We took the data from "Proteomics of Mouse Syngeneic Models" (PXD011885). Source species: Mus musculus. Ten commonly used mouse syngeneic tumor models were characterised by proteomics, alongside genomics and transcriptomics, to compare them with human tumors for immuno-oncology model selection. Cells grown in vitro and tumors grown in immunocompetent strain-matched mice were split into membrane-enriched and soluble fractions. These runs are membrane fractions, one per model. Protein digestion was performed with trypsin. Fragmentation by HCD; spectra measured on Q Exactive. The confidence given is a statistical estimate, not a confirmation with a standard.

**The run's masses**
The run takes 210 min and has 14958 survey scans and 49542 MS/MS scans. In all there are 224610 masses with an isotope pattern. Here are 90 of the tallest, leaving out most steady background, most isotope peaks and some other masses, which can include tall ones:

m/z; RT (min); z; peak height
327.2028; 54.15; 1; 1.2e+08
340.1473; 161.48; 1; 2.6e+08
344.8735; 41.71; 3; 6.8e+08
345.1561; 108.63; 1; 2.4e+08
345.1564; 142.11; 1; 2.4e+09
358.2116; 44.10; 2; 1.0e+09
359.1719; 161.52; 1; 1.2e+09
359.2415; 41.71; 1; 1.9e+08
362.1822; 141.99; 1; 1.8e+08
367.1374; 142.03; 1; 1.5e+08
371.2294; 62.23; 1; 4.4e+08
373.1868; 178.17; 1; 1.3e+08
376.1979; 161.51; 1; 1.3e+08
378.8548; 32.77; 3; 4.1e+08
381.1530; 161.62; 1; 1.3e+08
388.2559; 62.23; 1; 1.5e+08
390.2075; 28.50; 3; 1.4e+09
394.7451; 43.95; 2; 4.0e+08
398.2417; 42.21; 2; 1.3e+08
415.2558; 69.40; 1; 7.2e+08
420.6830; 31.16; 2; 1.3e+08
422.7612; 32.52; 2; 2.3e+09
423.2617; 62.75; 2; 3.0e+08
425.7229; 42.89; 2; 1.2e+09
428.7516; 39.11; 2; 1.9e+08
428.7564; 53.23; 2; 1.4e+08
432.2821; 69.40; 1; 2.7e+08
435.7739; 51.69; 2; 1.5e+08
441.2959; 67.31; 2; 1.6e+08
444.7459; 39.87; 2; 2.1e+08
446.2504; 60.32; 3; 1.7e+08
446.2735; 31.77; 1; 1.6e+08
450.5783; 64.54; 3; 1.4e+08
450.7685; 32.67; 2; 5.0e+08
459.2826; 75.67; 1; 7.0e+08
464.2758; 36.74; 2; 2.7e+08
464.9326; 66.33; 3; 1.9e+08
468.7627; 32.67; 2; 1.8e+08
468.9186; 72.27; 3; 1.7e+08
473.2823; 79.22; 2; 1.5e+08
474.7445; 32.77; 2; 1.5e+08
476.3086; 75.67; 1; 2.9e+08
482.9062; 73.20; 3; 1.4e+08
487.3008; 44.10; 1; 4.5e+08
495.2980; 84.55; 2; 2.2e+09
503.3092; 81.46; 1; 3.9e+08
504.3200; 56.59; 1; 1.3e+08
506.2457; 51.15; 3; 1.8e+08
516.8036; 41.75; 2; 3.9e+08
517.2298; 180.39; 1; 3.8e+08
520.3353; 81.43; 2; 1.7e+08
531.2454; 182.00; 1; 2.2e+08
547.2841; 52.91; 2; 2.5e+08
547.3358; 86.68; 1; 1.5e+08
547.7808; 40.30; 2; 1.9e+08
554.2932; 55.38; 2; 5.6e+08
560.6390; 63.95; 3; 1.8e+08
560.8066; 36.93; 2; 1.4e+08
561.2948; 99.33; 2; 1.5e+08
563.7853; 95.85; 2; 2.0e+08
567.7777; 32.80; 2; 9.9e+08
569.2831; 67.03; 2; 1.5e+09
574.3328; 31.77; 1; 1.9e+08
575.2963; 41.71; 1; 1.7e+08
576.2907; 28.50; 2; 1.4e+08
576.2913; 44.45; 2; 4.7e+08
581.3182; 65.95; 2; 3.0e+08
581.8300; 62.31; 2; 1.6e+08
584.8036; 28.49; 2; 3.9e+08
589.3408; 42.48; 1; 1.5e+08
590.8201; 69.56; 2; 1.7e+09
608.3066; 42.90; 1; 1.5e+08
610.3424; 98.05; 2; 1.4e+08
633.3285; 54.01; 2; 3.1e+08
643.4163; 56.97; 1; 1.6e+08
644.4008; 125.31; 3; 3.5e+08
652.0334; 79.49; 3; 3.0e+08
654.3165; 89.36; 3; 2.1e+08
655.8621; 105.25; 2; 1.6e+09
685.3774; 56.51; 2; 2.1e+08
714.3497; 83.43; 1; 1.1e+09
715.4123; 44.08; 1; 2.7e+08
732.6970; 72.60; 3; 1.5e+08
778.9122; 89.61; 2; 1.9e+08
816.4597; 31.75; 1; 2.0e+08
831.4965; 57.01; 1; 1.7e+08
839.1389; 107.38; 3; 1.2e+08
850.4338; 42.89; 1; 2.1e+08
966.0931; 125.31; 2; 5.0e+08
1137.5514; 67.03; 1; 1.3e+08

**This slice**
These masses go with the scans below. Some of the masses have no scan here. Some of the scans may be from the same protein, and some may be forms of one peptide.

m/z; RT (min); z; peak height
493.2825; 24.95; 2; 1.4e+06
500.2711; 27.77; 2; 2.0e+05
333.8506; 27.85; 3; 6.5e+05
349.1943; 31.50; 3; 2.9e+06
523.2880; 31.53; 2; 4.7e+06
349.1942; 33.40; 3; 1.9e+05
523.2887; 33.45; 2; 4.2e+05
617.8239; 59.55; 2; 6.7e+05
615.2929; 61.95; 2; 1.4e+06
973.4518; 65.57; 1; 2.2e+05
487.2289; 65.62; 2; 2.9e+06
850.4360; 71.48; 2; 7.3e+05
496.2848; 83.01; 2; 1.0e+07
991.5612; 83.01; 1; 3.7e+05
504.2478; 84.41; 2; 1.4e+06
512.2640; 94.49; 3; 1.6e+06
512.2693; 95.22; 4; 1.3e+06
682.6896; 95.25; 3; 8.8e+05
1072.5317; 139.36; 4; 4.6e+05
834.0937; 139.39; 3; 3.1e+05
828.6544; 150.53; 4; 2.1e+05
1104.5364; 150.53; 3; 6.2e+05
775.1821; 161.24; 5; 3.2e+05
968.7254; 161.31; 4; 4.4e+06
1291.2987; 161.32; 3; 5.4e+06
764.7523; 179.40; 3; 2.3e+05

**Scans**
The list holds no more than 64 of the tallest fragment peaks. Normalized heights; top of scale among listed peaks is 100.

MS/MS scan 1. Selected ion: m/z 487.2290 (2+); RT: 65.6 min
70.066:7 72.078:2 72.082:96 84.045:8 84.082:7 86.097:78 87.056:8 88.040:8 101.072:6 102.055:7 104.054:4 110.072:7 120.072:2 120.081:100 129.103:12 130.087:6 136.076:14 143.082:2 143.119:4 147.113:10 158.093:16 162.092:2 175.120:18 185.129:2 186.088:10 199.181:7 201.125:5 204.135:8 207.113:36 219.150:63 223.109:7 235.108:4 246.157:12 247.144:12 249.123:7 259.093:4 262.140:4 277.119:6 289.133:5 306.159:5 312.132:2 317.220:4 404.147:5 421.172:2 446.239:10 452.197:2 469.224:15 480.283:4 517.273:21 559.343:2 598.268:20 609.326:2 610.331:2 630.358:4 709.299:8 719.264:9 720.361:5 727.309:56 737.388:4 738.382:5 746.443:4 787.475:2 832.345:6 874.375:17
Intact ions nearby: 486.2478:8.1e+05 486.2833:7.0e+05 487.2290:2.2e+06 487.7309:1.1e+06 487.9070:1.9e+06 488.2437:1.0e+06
Putative peptide: VFEEYMR
Estimated probability: 0.99
Protein: Thioredoxin reductase-like selenoprotein T (Selenot, P62342)
Peak identities:
120.08,imm F
72.08,imm V
219.15,a2
727.31,y5
598.27,y4
175.12,y1
874.38,y6
158.09,y1-NH3
469.22,y3
136.08,imm Y
247.14,b2
84.05,imm E-H2O
709.30,y5-H2O
249.12,int FE-CO
102.06,imm E
277.12,int FE
289.13,y2-NH3
306.16,y2
104.05,imm M
259.09,int EE
452.20,y3-NH3
Likely interfering peptide: SSHYDELLAAEAR (3+, m/z 487.91): y2 246.16, b3 312.13, y4 446.24, y5 517.27, y6 630.36, b6 719.26, b7 832.35

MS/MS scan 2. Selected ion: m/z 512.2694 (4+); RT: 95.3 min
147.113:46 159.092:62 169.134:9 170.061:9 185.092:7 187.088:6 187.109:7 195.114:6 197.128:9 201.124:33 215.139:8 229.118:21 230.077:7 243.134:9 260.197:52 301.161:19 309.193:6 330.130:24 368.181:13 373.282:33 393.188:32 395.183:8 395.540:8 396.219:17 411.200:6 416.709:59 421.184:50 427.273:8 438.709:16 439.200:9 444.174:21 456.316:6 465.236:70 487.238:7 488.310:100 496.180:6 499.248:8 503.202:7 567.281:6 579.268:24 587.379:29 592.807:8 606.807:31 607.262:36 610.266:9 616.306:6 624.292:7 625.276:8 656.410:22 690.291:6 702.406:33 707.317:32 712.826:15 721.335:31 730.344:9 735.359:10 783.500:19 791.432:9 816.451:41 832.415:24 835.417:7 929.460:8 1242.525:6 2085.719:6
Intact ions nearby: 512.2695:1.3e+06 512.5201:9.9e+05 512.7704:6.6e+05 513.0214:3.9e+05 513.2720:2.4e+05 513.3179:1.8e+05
Putative peptide: ETAHWKPPPWNDVDILK
Estimated probability: 0.99
Protein: NADH dehydrogenase [ubiquinone] iron-sulfur protein 2, mitochondrial (Ndufs2, Q91WD5)
Peak identities:
488.31,y4
465.24,b8-H2O^2
159.09,imm W
416.71,b7-H2O^2
260.20,y2
421.18,b4-H2O
147.11,y1
816.45,y7
607.26,b5-H2O
702.41,y6
201.12,int DI-CO
373.28,y3
707.32,int PPPWND
721.34,b12-H2O^2
606.81,b10-H2O^2
587.38,y5
832.42,b7-H2O
330.13,int DVD
229.12,int DI
444.17,int NDVD
368.18,b6-H2O^2
735.36,b6-H2O
730.34,b12^2
439.20,b4
610.27,int PPWND
395.18,int AHW
929.46,b8-H2O
625.28,b5
230.08,int ND
411.20,a4
195.11,int PP

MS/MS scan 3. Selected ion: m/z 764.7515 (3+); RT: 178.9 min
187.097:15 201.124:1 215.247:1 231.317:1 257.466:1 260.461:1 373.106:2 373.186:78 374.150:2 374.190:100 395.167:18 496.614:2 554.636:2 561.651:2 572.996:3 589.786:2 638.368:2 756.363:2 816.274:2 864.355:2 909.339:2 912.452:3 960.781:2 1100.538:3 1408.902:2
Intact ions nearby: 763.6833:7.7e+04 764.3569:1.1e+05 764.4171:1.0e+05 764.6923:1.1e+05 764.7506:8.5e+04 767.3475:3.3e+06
Putative peptide: no peptide assigned

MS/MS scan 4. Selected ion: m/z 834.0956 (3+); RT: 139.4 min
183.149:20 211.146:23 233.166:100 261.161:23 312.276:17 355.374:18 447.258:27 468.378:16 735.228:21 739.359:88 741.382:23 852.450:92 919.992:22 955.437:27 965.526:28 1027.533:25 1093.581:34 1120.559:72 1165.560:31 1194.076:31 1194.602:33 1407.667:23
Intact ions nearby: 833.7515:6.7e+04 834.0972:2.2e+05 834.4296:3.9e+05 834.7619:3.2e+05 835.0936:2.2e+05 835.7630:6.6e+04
Putative peptide: IFGESEQAAPLIEQLIYEQATK with a sodium ion in place of a proton (+21.982 Da); the site is not settled
Estimated probability: 0.40
Protein: IgE-binding protein (Iap, P03975), if the peptide is right
Peak identities:
233.17,a2
852.45,y7
739.36,y6
1120.56,y20^2
1093.58,y9
1194.08,y21^2
1165.56,b11
965.53,y8
447.26,y4
1027.53,y18^2
1407.67,b13
211.15,int PL
261.16,b2
183.15,int PL-CO

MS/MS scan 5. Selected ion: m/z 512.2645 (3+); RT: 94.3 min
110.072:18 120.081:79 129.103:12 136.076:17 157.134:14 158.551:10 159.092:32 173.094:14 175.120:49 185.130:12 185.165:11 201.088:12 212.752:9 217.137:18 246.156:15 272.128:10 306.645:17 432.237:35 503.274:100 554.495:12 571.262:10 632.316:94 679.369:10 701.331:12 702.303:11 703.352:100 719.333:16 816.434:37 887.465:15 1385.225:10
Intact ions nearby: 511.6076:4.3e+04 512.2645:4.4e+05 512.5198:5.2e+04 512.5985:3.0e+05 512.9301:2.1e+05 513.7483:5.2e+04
Putative peptide: not identified

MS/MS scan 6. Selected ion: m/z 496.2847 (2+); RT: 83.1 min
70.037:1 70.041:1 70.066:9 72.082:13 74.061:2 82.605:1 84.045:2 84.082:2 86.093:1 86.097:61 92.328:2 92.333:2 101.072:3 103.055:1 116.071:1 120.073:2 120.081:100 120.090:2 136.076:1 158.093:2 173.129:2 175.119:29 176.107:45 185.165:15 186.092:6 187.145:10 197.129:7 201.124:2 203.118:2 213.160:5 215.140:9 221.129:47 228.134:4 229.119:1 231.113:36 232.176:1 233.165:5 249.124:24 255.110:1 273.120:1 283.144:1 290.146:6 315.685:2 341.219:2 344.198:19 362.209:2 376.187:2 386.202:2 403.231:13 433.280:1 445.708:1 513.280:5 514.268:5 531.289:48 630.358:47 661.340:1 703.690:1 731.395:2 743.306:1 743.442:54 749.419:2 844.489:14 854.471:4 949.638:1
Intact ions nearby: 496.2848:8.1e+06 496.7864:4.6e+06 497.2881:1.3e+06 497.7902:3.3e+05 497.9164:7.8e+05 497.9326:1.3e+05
Putative peptide: FTLVQLDR
Estimated probability: 0.99
Protein: IgE-binding protein (Iap, P03975)
Peak identities:
120.08,imm F
86.10,imm L/I
743.44,y6
531.29,y4
630.36,y5
221.13,a2
231.11,b2-H2O
175.12,y1
249.12,b2
344.20,b3-H2O
185.17,int LV-CO
844.49,y7
403.23,y3
72.08,imm V
187.15,int TL-CO
215.14,int TL
197.13,int TL-H2O
290.15,y2
213.16,int LV
514.27,y4-NH3
513.28,y4-H2O
228.13,int VQ
101.07,imm Q
341.22,int LVQ
362.21,b3
158.09,y1-NH3
386.20,y3-NH3
201.12,int LD-CO
74.06,imm T
315.69,y5^2
84.05,imm Q-NH3
229.12,int LD
273.12,y2-NH3

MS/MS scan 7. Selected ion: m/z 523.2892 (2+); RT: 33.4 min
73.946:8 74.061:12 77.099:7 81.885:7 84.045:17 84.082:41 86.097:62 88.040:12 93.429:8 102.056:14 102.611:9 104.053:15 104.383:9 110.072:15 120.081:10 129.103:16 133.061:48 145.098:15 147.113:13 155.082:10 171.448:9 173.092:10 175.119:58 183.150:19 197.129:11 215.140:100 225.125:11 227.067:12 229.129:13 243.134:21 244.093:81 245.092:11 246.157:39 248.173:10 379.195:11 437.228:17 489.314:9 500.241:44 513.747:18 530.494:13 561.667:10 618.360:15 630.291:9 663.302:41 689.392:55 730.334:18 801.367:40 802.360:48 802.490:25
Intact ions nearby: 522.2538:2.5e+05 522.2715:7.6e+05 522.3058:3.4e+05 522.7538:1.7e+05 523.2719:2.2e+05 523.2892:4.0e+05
Putative peptide: DQLAEVSRK
Estimated probability: 0.99
Protein: IgE-binding protein (Iap, P03975)
Peak identities:
244.09,b2
86.10,imm L/I
689.39,y6
84.08,imm K-NH3
84.05,imm E-H2O
129.10,y1-H2O
618.36,y5
102.06,imm E
147.11,y1
88.04,a1
227.07,b2-NH3
489.31,y4

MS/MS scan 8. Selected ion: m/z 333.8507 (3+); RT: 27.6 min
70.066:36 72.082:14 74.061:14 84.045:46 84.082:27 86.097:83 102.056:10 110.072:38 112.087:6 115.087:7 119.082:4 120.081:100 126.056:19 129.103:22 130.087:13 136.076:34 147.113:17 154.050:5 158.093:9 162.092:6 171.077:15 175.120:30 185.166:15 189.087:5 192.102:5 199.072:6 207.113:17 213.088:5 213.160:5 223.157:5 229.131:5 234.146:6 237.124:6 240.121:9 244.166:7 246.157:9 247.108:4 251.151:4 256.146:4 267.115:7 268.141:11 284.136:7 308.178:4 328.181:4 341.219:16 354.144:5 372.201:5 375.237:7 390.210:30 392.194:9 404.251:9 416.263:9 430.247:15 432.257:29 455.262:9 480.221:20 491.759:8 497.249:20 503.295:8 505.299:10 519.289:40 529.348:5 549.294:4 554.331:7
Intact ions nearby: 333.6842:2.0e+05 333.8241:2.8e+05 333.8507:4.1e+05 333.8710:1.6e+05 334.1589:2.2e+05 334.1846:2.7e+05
Putative peptide: QRPDLGSAR
Estimated probability: 0.99
Protein: DNA replication licensing factor MCM4 (Mcm4, P49717)
Peak identities:
86.10,imm L/I
84.05,imm Q-NH3
70.07,imm P
390.21,y4
175.12,y1
480.22,b4-NH3
497.25,b4
268.14,b2-NH3
158.09,y1-NH3
246.16,y2
240.12,b4-H2O^2
503.30,y5
112.09,imm R-NH3
229.13,y2-NH3
372.20,y4-H2O

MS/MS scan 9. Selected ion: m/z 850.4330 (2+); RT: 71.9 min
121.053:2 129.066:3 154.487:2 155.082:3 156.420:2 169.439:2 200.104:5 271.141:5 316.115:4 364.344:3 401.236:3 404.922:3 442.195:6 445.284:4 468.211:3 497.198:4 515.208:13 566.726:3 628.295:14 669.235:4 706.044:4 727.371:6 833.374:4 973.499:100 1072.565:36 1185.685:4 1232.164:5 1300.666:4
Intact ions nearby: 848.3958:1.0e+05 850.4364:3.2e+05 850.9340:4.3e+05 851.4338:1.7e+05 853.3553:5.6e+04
Putative peptide: GAAAEDIVPSEQSLGQK
Estimated probability: 0.99
Protein: DNA replication licensing factor MCM4 (Mcm4, P49717)
Peak identities:
973.50,y9
1072.57,y10
628.30,b7
515.21,b6
442.20,int PSEQ
727.37,b8
200.10,b3
271.14,b4
1300.67,y12
497.20,b6-H2O
316.12,int AED
445.28,y4
129.07,b2

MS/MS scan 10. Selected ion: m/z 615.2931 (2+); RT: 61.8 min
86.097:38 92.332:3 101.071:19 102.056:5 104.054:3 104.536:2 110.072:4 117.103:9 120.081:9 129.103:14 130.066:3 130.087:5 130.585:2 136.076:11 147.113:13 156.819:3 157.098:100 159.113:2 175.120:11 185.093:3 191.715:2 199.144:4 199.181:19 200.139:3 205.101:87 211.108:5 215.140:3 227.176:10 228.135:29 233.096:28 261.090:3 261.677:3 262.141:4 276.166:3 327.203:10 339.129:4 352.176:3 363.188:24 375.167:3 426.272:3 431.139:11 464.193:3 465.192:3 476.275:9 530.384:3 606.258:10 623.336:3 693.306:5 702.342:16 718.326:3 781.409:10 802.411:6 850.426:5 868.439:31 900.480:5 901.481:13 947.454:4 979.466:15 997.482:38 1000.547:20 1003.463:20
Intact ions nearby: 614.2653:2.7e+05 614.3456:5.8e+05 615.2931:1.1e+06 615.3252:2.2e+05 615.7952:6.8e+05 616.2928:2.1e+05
Putative peptide: TMESGTFITDK
Estimated probability: 0.99
Protein: T-cell receptor alpha chain constant (Trac, P01849)
Peak identities:
205.10,a2
86.10,imm L/I
997.48,y9
868.44,y8
233.10,b2
363.19,y3
979.47,y9-H2O
129.10,y1-H2O
147.11,y1
781.41,y7
120.08,imm F
476.28,y4
130.09,y1-NH3
102.06,imm E
850.43,y8-H2O
262.14,y2
104.05,imm M
215.14,int IT
623.34,y5
261.09,int ME
Likely interfering peptide: VQVVVPEAETR (2+, m/z 613.84): y1 175.12, b2 228.14, y2 276.17, b3 327.20, b4 426.27, y6 702.34, y8 900.48

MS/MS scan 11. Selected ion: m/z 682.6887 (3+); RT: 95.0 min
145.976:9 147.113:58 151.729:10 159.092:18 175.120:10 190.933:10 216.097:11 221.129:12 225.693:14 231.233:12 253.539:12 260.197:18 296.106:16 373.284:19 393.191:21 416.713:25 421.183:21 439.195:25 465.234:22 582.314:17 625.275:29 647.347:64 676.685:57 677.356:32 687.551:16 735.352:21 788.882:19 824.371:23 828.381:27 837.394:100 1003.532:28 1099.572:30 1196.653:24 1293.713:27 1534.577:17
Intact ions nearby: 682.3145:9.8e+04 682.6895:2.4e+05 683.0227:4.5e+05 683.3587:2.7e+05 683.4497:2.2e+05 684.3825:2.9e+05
The same neutral mass as scan 2, in a different charge state and at about the same time. The peaks in common include scan 2's b4, b5, y1, y2 and y3.
Putative peptide: ETAHWKPPPWNDVDILK
Estimated probability: 0.99
Protein: NADH dehydrogenase [ubiquinone] iron-sulfur protein 2, mitochondrial (Ndufs2, Q91WD5)
Peak identities:
837.39,b14^2
647.35,y11^2
147.11,y1
676.69,precursor-H2O^3
1099.57,y9
625.28,b5
828.38,b14-H2O^2
416.71,b7-H2O^2
439.20,b4
1196.65,y10
465.23,b8-H2O^2
735.35,b6-H2O
421.18,b4-H2O
373.28,y3
260.20,y2
159.09,imm W
582.31,y14^3

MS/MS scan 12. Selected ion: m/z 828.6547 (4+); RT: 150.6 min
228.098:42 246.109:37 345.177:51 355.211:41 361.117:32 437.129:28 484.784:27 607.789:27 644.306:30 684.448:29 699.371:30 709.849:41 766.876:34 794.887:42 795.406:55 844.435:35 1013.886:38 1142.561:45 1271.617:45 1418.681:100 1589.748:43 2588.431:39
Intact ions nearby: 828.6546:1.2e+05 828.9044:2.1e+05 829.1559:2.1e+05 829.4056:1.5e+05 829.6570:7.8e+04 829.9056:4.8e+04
Putative peptide: SSAVMALQEAC[+57.0215]EAYLVGLFEDTNLC[+57.0215]AIHAK
Estimated probability: 0.90
Protein: Histone H3.1 (H3c1, P68433)
Peak identities:
1418.68,y12
795.41,y7-NH3
345.18,b4
1271.62,y11
1142.56,y10
794.89,y14^2
228.10,b3-H2O
355.21,y3
709.85,y12^2
246.11,b3
844.44,y15^2
361.12,int EAC[+57.0215]
699.37,y6

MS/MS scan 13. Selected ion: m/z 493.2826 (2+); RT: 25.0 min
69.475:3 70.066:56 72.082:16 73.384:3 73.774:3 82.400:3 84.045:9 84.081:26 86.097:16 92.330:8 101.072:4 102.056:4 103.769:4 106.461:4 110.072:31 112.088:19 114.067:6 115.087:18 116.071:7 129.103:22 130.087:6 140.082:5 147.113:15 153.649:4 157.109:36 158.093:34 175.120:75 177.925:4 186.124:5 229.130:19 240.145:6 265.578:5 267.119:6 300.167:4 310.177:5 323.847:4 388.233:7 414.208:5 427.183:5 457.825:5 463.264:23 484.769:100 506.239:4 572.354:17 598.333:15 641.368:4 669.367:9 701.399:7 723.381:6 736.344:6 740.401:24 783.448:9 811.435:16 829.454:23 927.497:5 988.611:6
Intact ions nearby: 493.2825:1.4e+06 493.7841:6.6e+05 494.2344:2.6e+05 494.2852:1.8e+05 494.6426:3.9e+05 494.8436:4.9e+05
Putative peptide: RQEALAAAR
Estimated probability: 0.95
Protein: Selenoprotein S (Selenos, Q9BCZ4) (or a close relative)
Peak identities:
484.77,precursor-NH3^2
175.12,y1
157.11,y1-H2O
158.09,y1-NH3
740.40,b7
829.45,y8
112.09,imm R-NH3
229.13,y2-NH3
572.35,y6
811.44,b8
86.10,imm L/I
598.33,b5
783.45,a8
669.37,b6
84.05,imm E-H2O
701.40,y7
388.23,y4
723.38,b7-NH3
414.21,b3
101.07,imm Q
300.17,y3-NH3
102.06,imm E

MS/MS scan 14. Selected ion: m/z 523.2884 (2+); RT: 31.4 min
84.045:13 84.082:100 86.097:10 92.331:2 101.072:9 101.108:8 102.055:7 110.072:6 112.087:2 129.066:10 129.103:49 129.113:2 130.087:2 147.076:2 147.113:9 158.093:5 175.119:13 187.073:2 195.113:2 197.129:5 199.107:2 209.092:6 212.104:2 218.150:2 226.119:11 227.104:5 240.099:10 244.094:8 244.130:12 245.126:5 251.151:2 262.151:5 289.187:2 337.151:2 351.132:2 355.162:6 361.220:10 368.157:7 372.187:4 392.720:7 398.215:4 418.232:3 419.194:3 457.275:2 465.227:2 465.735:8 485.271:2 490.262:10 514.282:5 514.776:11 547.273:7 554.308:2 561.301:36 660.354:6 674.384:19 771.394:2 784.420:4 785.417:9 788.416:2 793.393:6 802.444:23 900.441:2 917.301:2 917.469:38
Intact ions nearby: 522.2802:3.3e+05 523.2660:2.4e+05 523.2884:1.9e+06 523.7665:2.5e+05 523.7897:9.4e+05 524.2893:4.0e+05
Putative peptide: KDQLAEVSR
Estimated probability: 0.99
Protein: IgE-binding protein (Iap, P03975)
Peak identities:
84.08,imm K-NH3
917.47,y8
561.30,y5
802.44,y7
674.38,y6
175.12,y1
84.05,imm E-H2O
244.13,b2
514.78,precursor-NH3^2
226.12,b2-H2O
361.22,y3
86.10,imm L/I
490.26,y4
101.07,imm Q
785.42,y7-NH3
101.11,a1
244.09,int DQ
102.06,imm E
355.16,b3-NH3
514.28,precursor-H2O^2
262.15,y2
227.10,b2-NH3
245.13,y2-NH3
158.09,y1-NH3
372.19,b3
784.42,b7
129.11,imm R
457.28,a4
485.27,b4
900.44,y8-NH3
112.09,imm R-NH3

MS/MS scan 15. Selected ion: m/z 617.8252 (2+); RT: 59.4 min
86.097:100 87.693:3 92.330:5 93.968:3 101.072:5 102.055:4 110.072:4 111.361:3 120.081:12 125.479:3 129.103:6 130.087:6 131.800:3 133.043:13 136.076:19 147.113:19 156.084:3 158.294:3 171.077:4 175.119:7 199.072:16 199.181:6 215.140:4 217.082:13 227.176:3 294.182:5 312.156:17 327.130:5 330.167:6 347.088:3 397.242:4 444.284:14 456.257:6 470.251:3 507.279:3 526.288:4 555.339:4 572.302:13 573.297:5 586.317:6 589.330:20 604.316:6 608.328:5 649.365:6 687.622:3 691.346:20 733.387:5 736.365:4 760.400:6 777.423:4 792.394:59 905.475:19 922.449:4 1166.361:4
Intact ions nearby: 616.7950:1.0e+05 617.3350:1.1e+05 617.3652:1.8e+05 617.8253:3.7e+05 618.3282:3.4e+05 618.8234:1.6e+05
Putative peptide: ESIITSC[+57.0215]PTVK
Estimated probability: 0.99
Protein: Putative P2Y purinoceptor 10 (P2ry10, Q8BFU7)
Peak identities:
86.10,imm L/I
792.39,y7
691.35,y6
905.48,y8
147.11,y1
312.16,b3-H2O
199.07,b2-H2O
444.28,y4
133.04,imm C(cam)
217.08,b2
330.17,b3
199.18,int II-CO
129.10,y1-H2O
604.32,y5
130.09,y1-NH3
215.14,int IT
102.06,a1
526.29,b5-H2O
227.18,int II

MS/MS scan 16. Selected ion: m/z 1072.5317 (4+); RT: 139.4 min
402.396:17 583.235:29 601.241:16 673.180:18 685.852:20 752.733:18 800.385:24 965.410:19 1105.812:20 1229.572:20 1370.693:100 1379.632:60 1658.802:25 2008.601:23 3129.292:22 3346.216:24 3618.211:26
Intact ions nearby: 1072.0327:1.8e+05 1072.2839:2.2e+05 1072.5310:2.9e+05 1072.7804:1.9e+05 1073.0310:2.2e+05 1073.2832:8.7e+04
Putative peptide: EEENVGIDITQPLYMQQLGEINITGEPFLNVNC[+57.0215]EHIK as its M+2 isotope
Estimated probability: 0.50
Protein: DNA replication licensing factor MCM4 (Mcm4, P49717), if the peptide is right
Peak identities:
1370.69,y11
583.24,b5-H2O
800.39,y6
685.85,y11^2
601.24,b5

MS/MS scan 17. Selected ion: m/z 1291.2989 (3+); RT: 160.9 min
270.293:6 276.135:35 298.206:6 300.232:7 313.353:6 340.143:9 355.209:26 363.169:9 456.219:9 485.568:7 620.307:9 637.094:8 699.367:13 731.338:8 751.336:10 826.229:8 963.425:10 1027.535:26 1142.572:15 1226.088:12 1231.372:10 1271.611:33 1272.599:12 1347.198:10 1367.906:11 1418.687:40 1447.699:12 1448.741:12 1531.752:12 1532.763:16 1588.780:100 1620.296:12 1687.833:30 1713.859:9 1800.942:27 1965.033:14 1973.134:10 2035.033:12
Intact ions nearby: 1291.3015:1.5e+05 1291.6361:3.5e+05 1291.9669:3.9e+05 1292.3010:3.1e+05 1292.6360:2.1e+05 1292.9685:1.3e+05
Compared with scan 12, the neutral mass is about 560.29 Da heavier. The peaks in common include that scan's y3, y6, y10, y11 and y12.
Putative peptide: LRFQSSAVM[+15.9949]ALQEAC[+57.0215]EAYLVGLFEDTNLC[+57.0215]AIHAK
Estimated probability: 0.90
Protein: Histone H3.1 (H3c1, P68433)
Peak identities:
1588.78,y14
1418.69,y12
276.14,int FQ
1271.61,y11
1687.83,y15
1800.94,y16
1027.54,y9
355.21,y3
1532.76,y13 M+1
1142.57,y10
699.37,y6
1531.75,y13
2035.03,y18
363.17,int FQS

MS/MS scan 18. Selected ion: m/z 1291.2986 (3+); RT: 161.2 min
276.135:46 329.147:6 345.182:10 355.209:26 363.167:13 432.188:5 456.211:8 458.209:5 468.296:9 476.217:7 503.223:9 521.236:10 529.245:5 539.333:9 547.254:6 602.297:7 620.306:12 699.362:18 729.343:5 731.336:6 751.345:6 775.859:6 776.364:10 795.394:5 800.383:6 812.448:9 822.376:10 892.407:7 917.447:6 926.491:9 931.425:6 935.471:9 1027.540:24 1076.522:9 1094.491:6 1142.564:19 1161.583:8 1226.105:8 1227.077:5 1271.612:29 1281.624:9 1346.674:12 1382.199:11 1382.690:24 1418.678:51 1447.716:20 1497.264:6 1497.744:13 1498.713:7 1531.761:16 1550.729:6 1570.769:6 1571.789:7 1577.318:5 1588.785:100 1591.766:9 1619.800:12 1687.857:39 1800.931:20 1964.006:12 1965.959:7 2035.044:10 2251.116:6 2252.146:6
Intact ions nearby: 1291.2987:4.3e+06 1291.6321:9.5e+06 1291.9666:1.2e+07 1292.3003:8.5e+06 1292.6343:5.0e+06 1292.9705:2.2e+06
The same precursor as scan 17 and at about the same time. Recurring here: that scan's y10, y11, y12, y13, y14, y15, y16 and y18.
Putative peptide: LRFQSSAVM[+15.9949]ALQEAC[+57.0215]EAYLVGLFEDTNLC[+57.0215]AIHAK
Estimated probability: 0.90
Protein: Histone H3.1 (H3c1, P68433)
Peak identities:
1588.79,y14
1418.68,y12
276.14,int FQ
1687.86,y15
1271.61,y11
355.21,y3
1027.54,y9
1800.93,y16
1142.56,y10
699.36,y6
1531.76,y13
363.17,int FQS
1964.01,y17
2035.04,y18
926.49,y8
539.33,y5
468.30,y4
812.45,y7
1570.77,y14-H2O
329.15,int QEA

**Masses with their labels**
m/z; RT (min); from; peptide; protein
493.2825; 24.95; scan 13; RQEALAAAR; Selenos (or a close relative)
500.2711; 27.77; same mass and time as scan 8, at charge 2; QRPDLGSAR; Mcm4
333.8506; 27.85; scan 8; QRPDLGSAR; Mcm4
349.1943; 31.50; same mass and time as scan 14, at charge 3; KDQLAEVSR; Iap
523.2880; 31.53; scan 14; KDQLAEVSR; Iap
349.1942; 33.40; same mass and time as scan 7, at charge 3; DQLAEVSRK; Iap
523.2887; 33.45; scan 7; DQLAEVSRK; Iap
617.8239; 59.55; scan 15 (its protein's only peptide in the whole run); ESIITSC[+57.0215]PTVK; P2ry10 (rests on one peptide)
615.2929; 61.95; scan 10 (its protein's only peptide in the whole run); TMESGTFITDK; Trac (rests on one peptide)
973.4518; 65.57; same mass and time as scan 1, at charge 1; VFEEYMR; Selenot
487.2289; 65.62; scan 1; VFEEYMR; Selenot
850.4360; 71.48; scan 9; GAAAEDIVPSEQSLGQK; Mcm4
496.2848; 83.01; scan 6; FTLVQLDR; Iap
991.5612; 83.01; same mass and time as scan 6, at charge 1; FTLVQLDR; Iap
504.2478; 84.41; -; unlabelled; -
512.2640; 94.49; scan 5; unlabelled; -
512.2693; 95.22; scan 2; ETAHWKPPPWNDVDILK; Ndufs2
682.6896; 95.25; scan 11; ETAHWKPPPWNDVDILK; Ndufs2
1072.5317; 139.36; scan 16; EEENVGIDITQPLYMQQLGEINITGEPFLNVNC[+57.0215]EHIK as its M+2 isotope (uncertain); Mcm4, if the peptide is right
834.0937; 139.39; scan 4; IFGESEQAAPLIEQLIYEQATK with a sodium ion in place of a proton (+21.982 Da) (unlocalised) (only a guess); Iap, if the peptide is right
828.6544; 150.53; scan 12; SSAVMALQEAC[+57.0215]EAYLVGLFEDTNLC[+57.0215]AIHAK; H3c1
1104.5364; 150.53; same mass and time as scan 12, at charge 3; SSAVMALQEAC[+57.0215]EAYLVGLFEDTNLC[+57.0215]AIHAK; H3c1
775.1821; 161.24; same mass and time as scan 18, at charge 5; LRFQSSAVM[+15.9949]ALQEAC[+57.0215]EAYLVGLFEDTNLC[+57.0215]AIHAK; H3c1
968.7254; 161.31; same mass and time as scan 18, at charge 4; LRFQSSAVM[+15.9949]ALQEAC[+57.0215]EAYLVGLFEDTNLC[+57.0215]AIHAK; H3c1
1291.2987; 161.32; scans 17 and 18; LRFQSSAVM[+15.9949]ALQEAC[+57.0215]EAYLVGLFEDTNLC[+57.0215]AIHAK; H3c1
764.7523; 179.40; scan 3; unlabelled; -

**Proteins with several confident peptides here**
- Scans 6, 7 and 14: 3 peptides of IgE-binding protein (Iap, P03975). These scans cover residues 96-105 and 254-261 of its 557 residues. Scan 4 may belong here too.
- Scans 8 and 9: 2 peptides of DNA replication licensing factor MCM4 (Mcm4, P49717). These scans cover residues 113-121 and 132-148 of its 862 residues. Scan 16 may belong here too.
- Scans 12, 17 and 18: 2 peptides of Histone H3.1 (H3c1, P68433). These scans cover residues 83-116 of its 136 residues.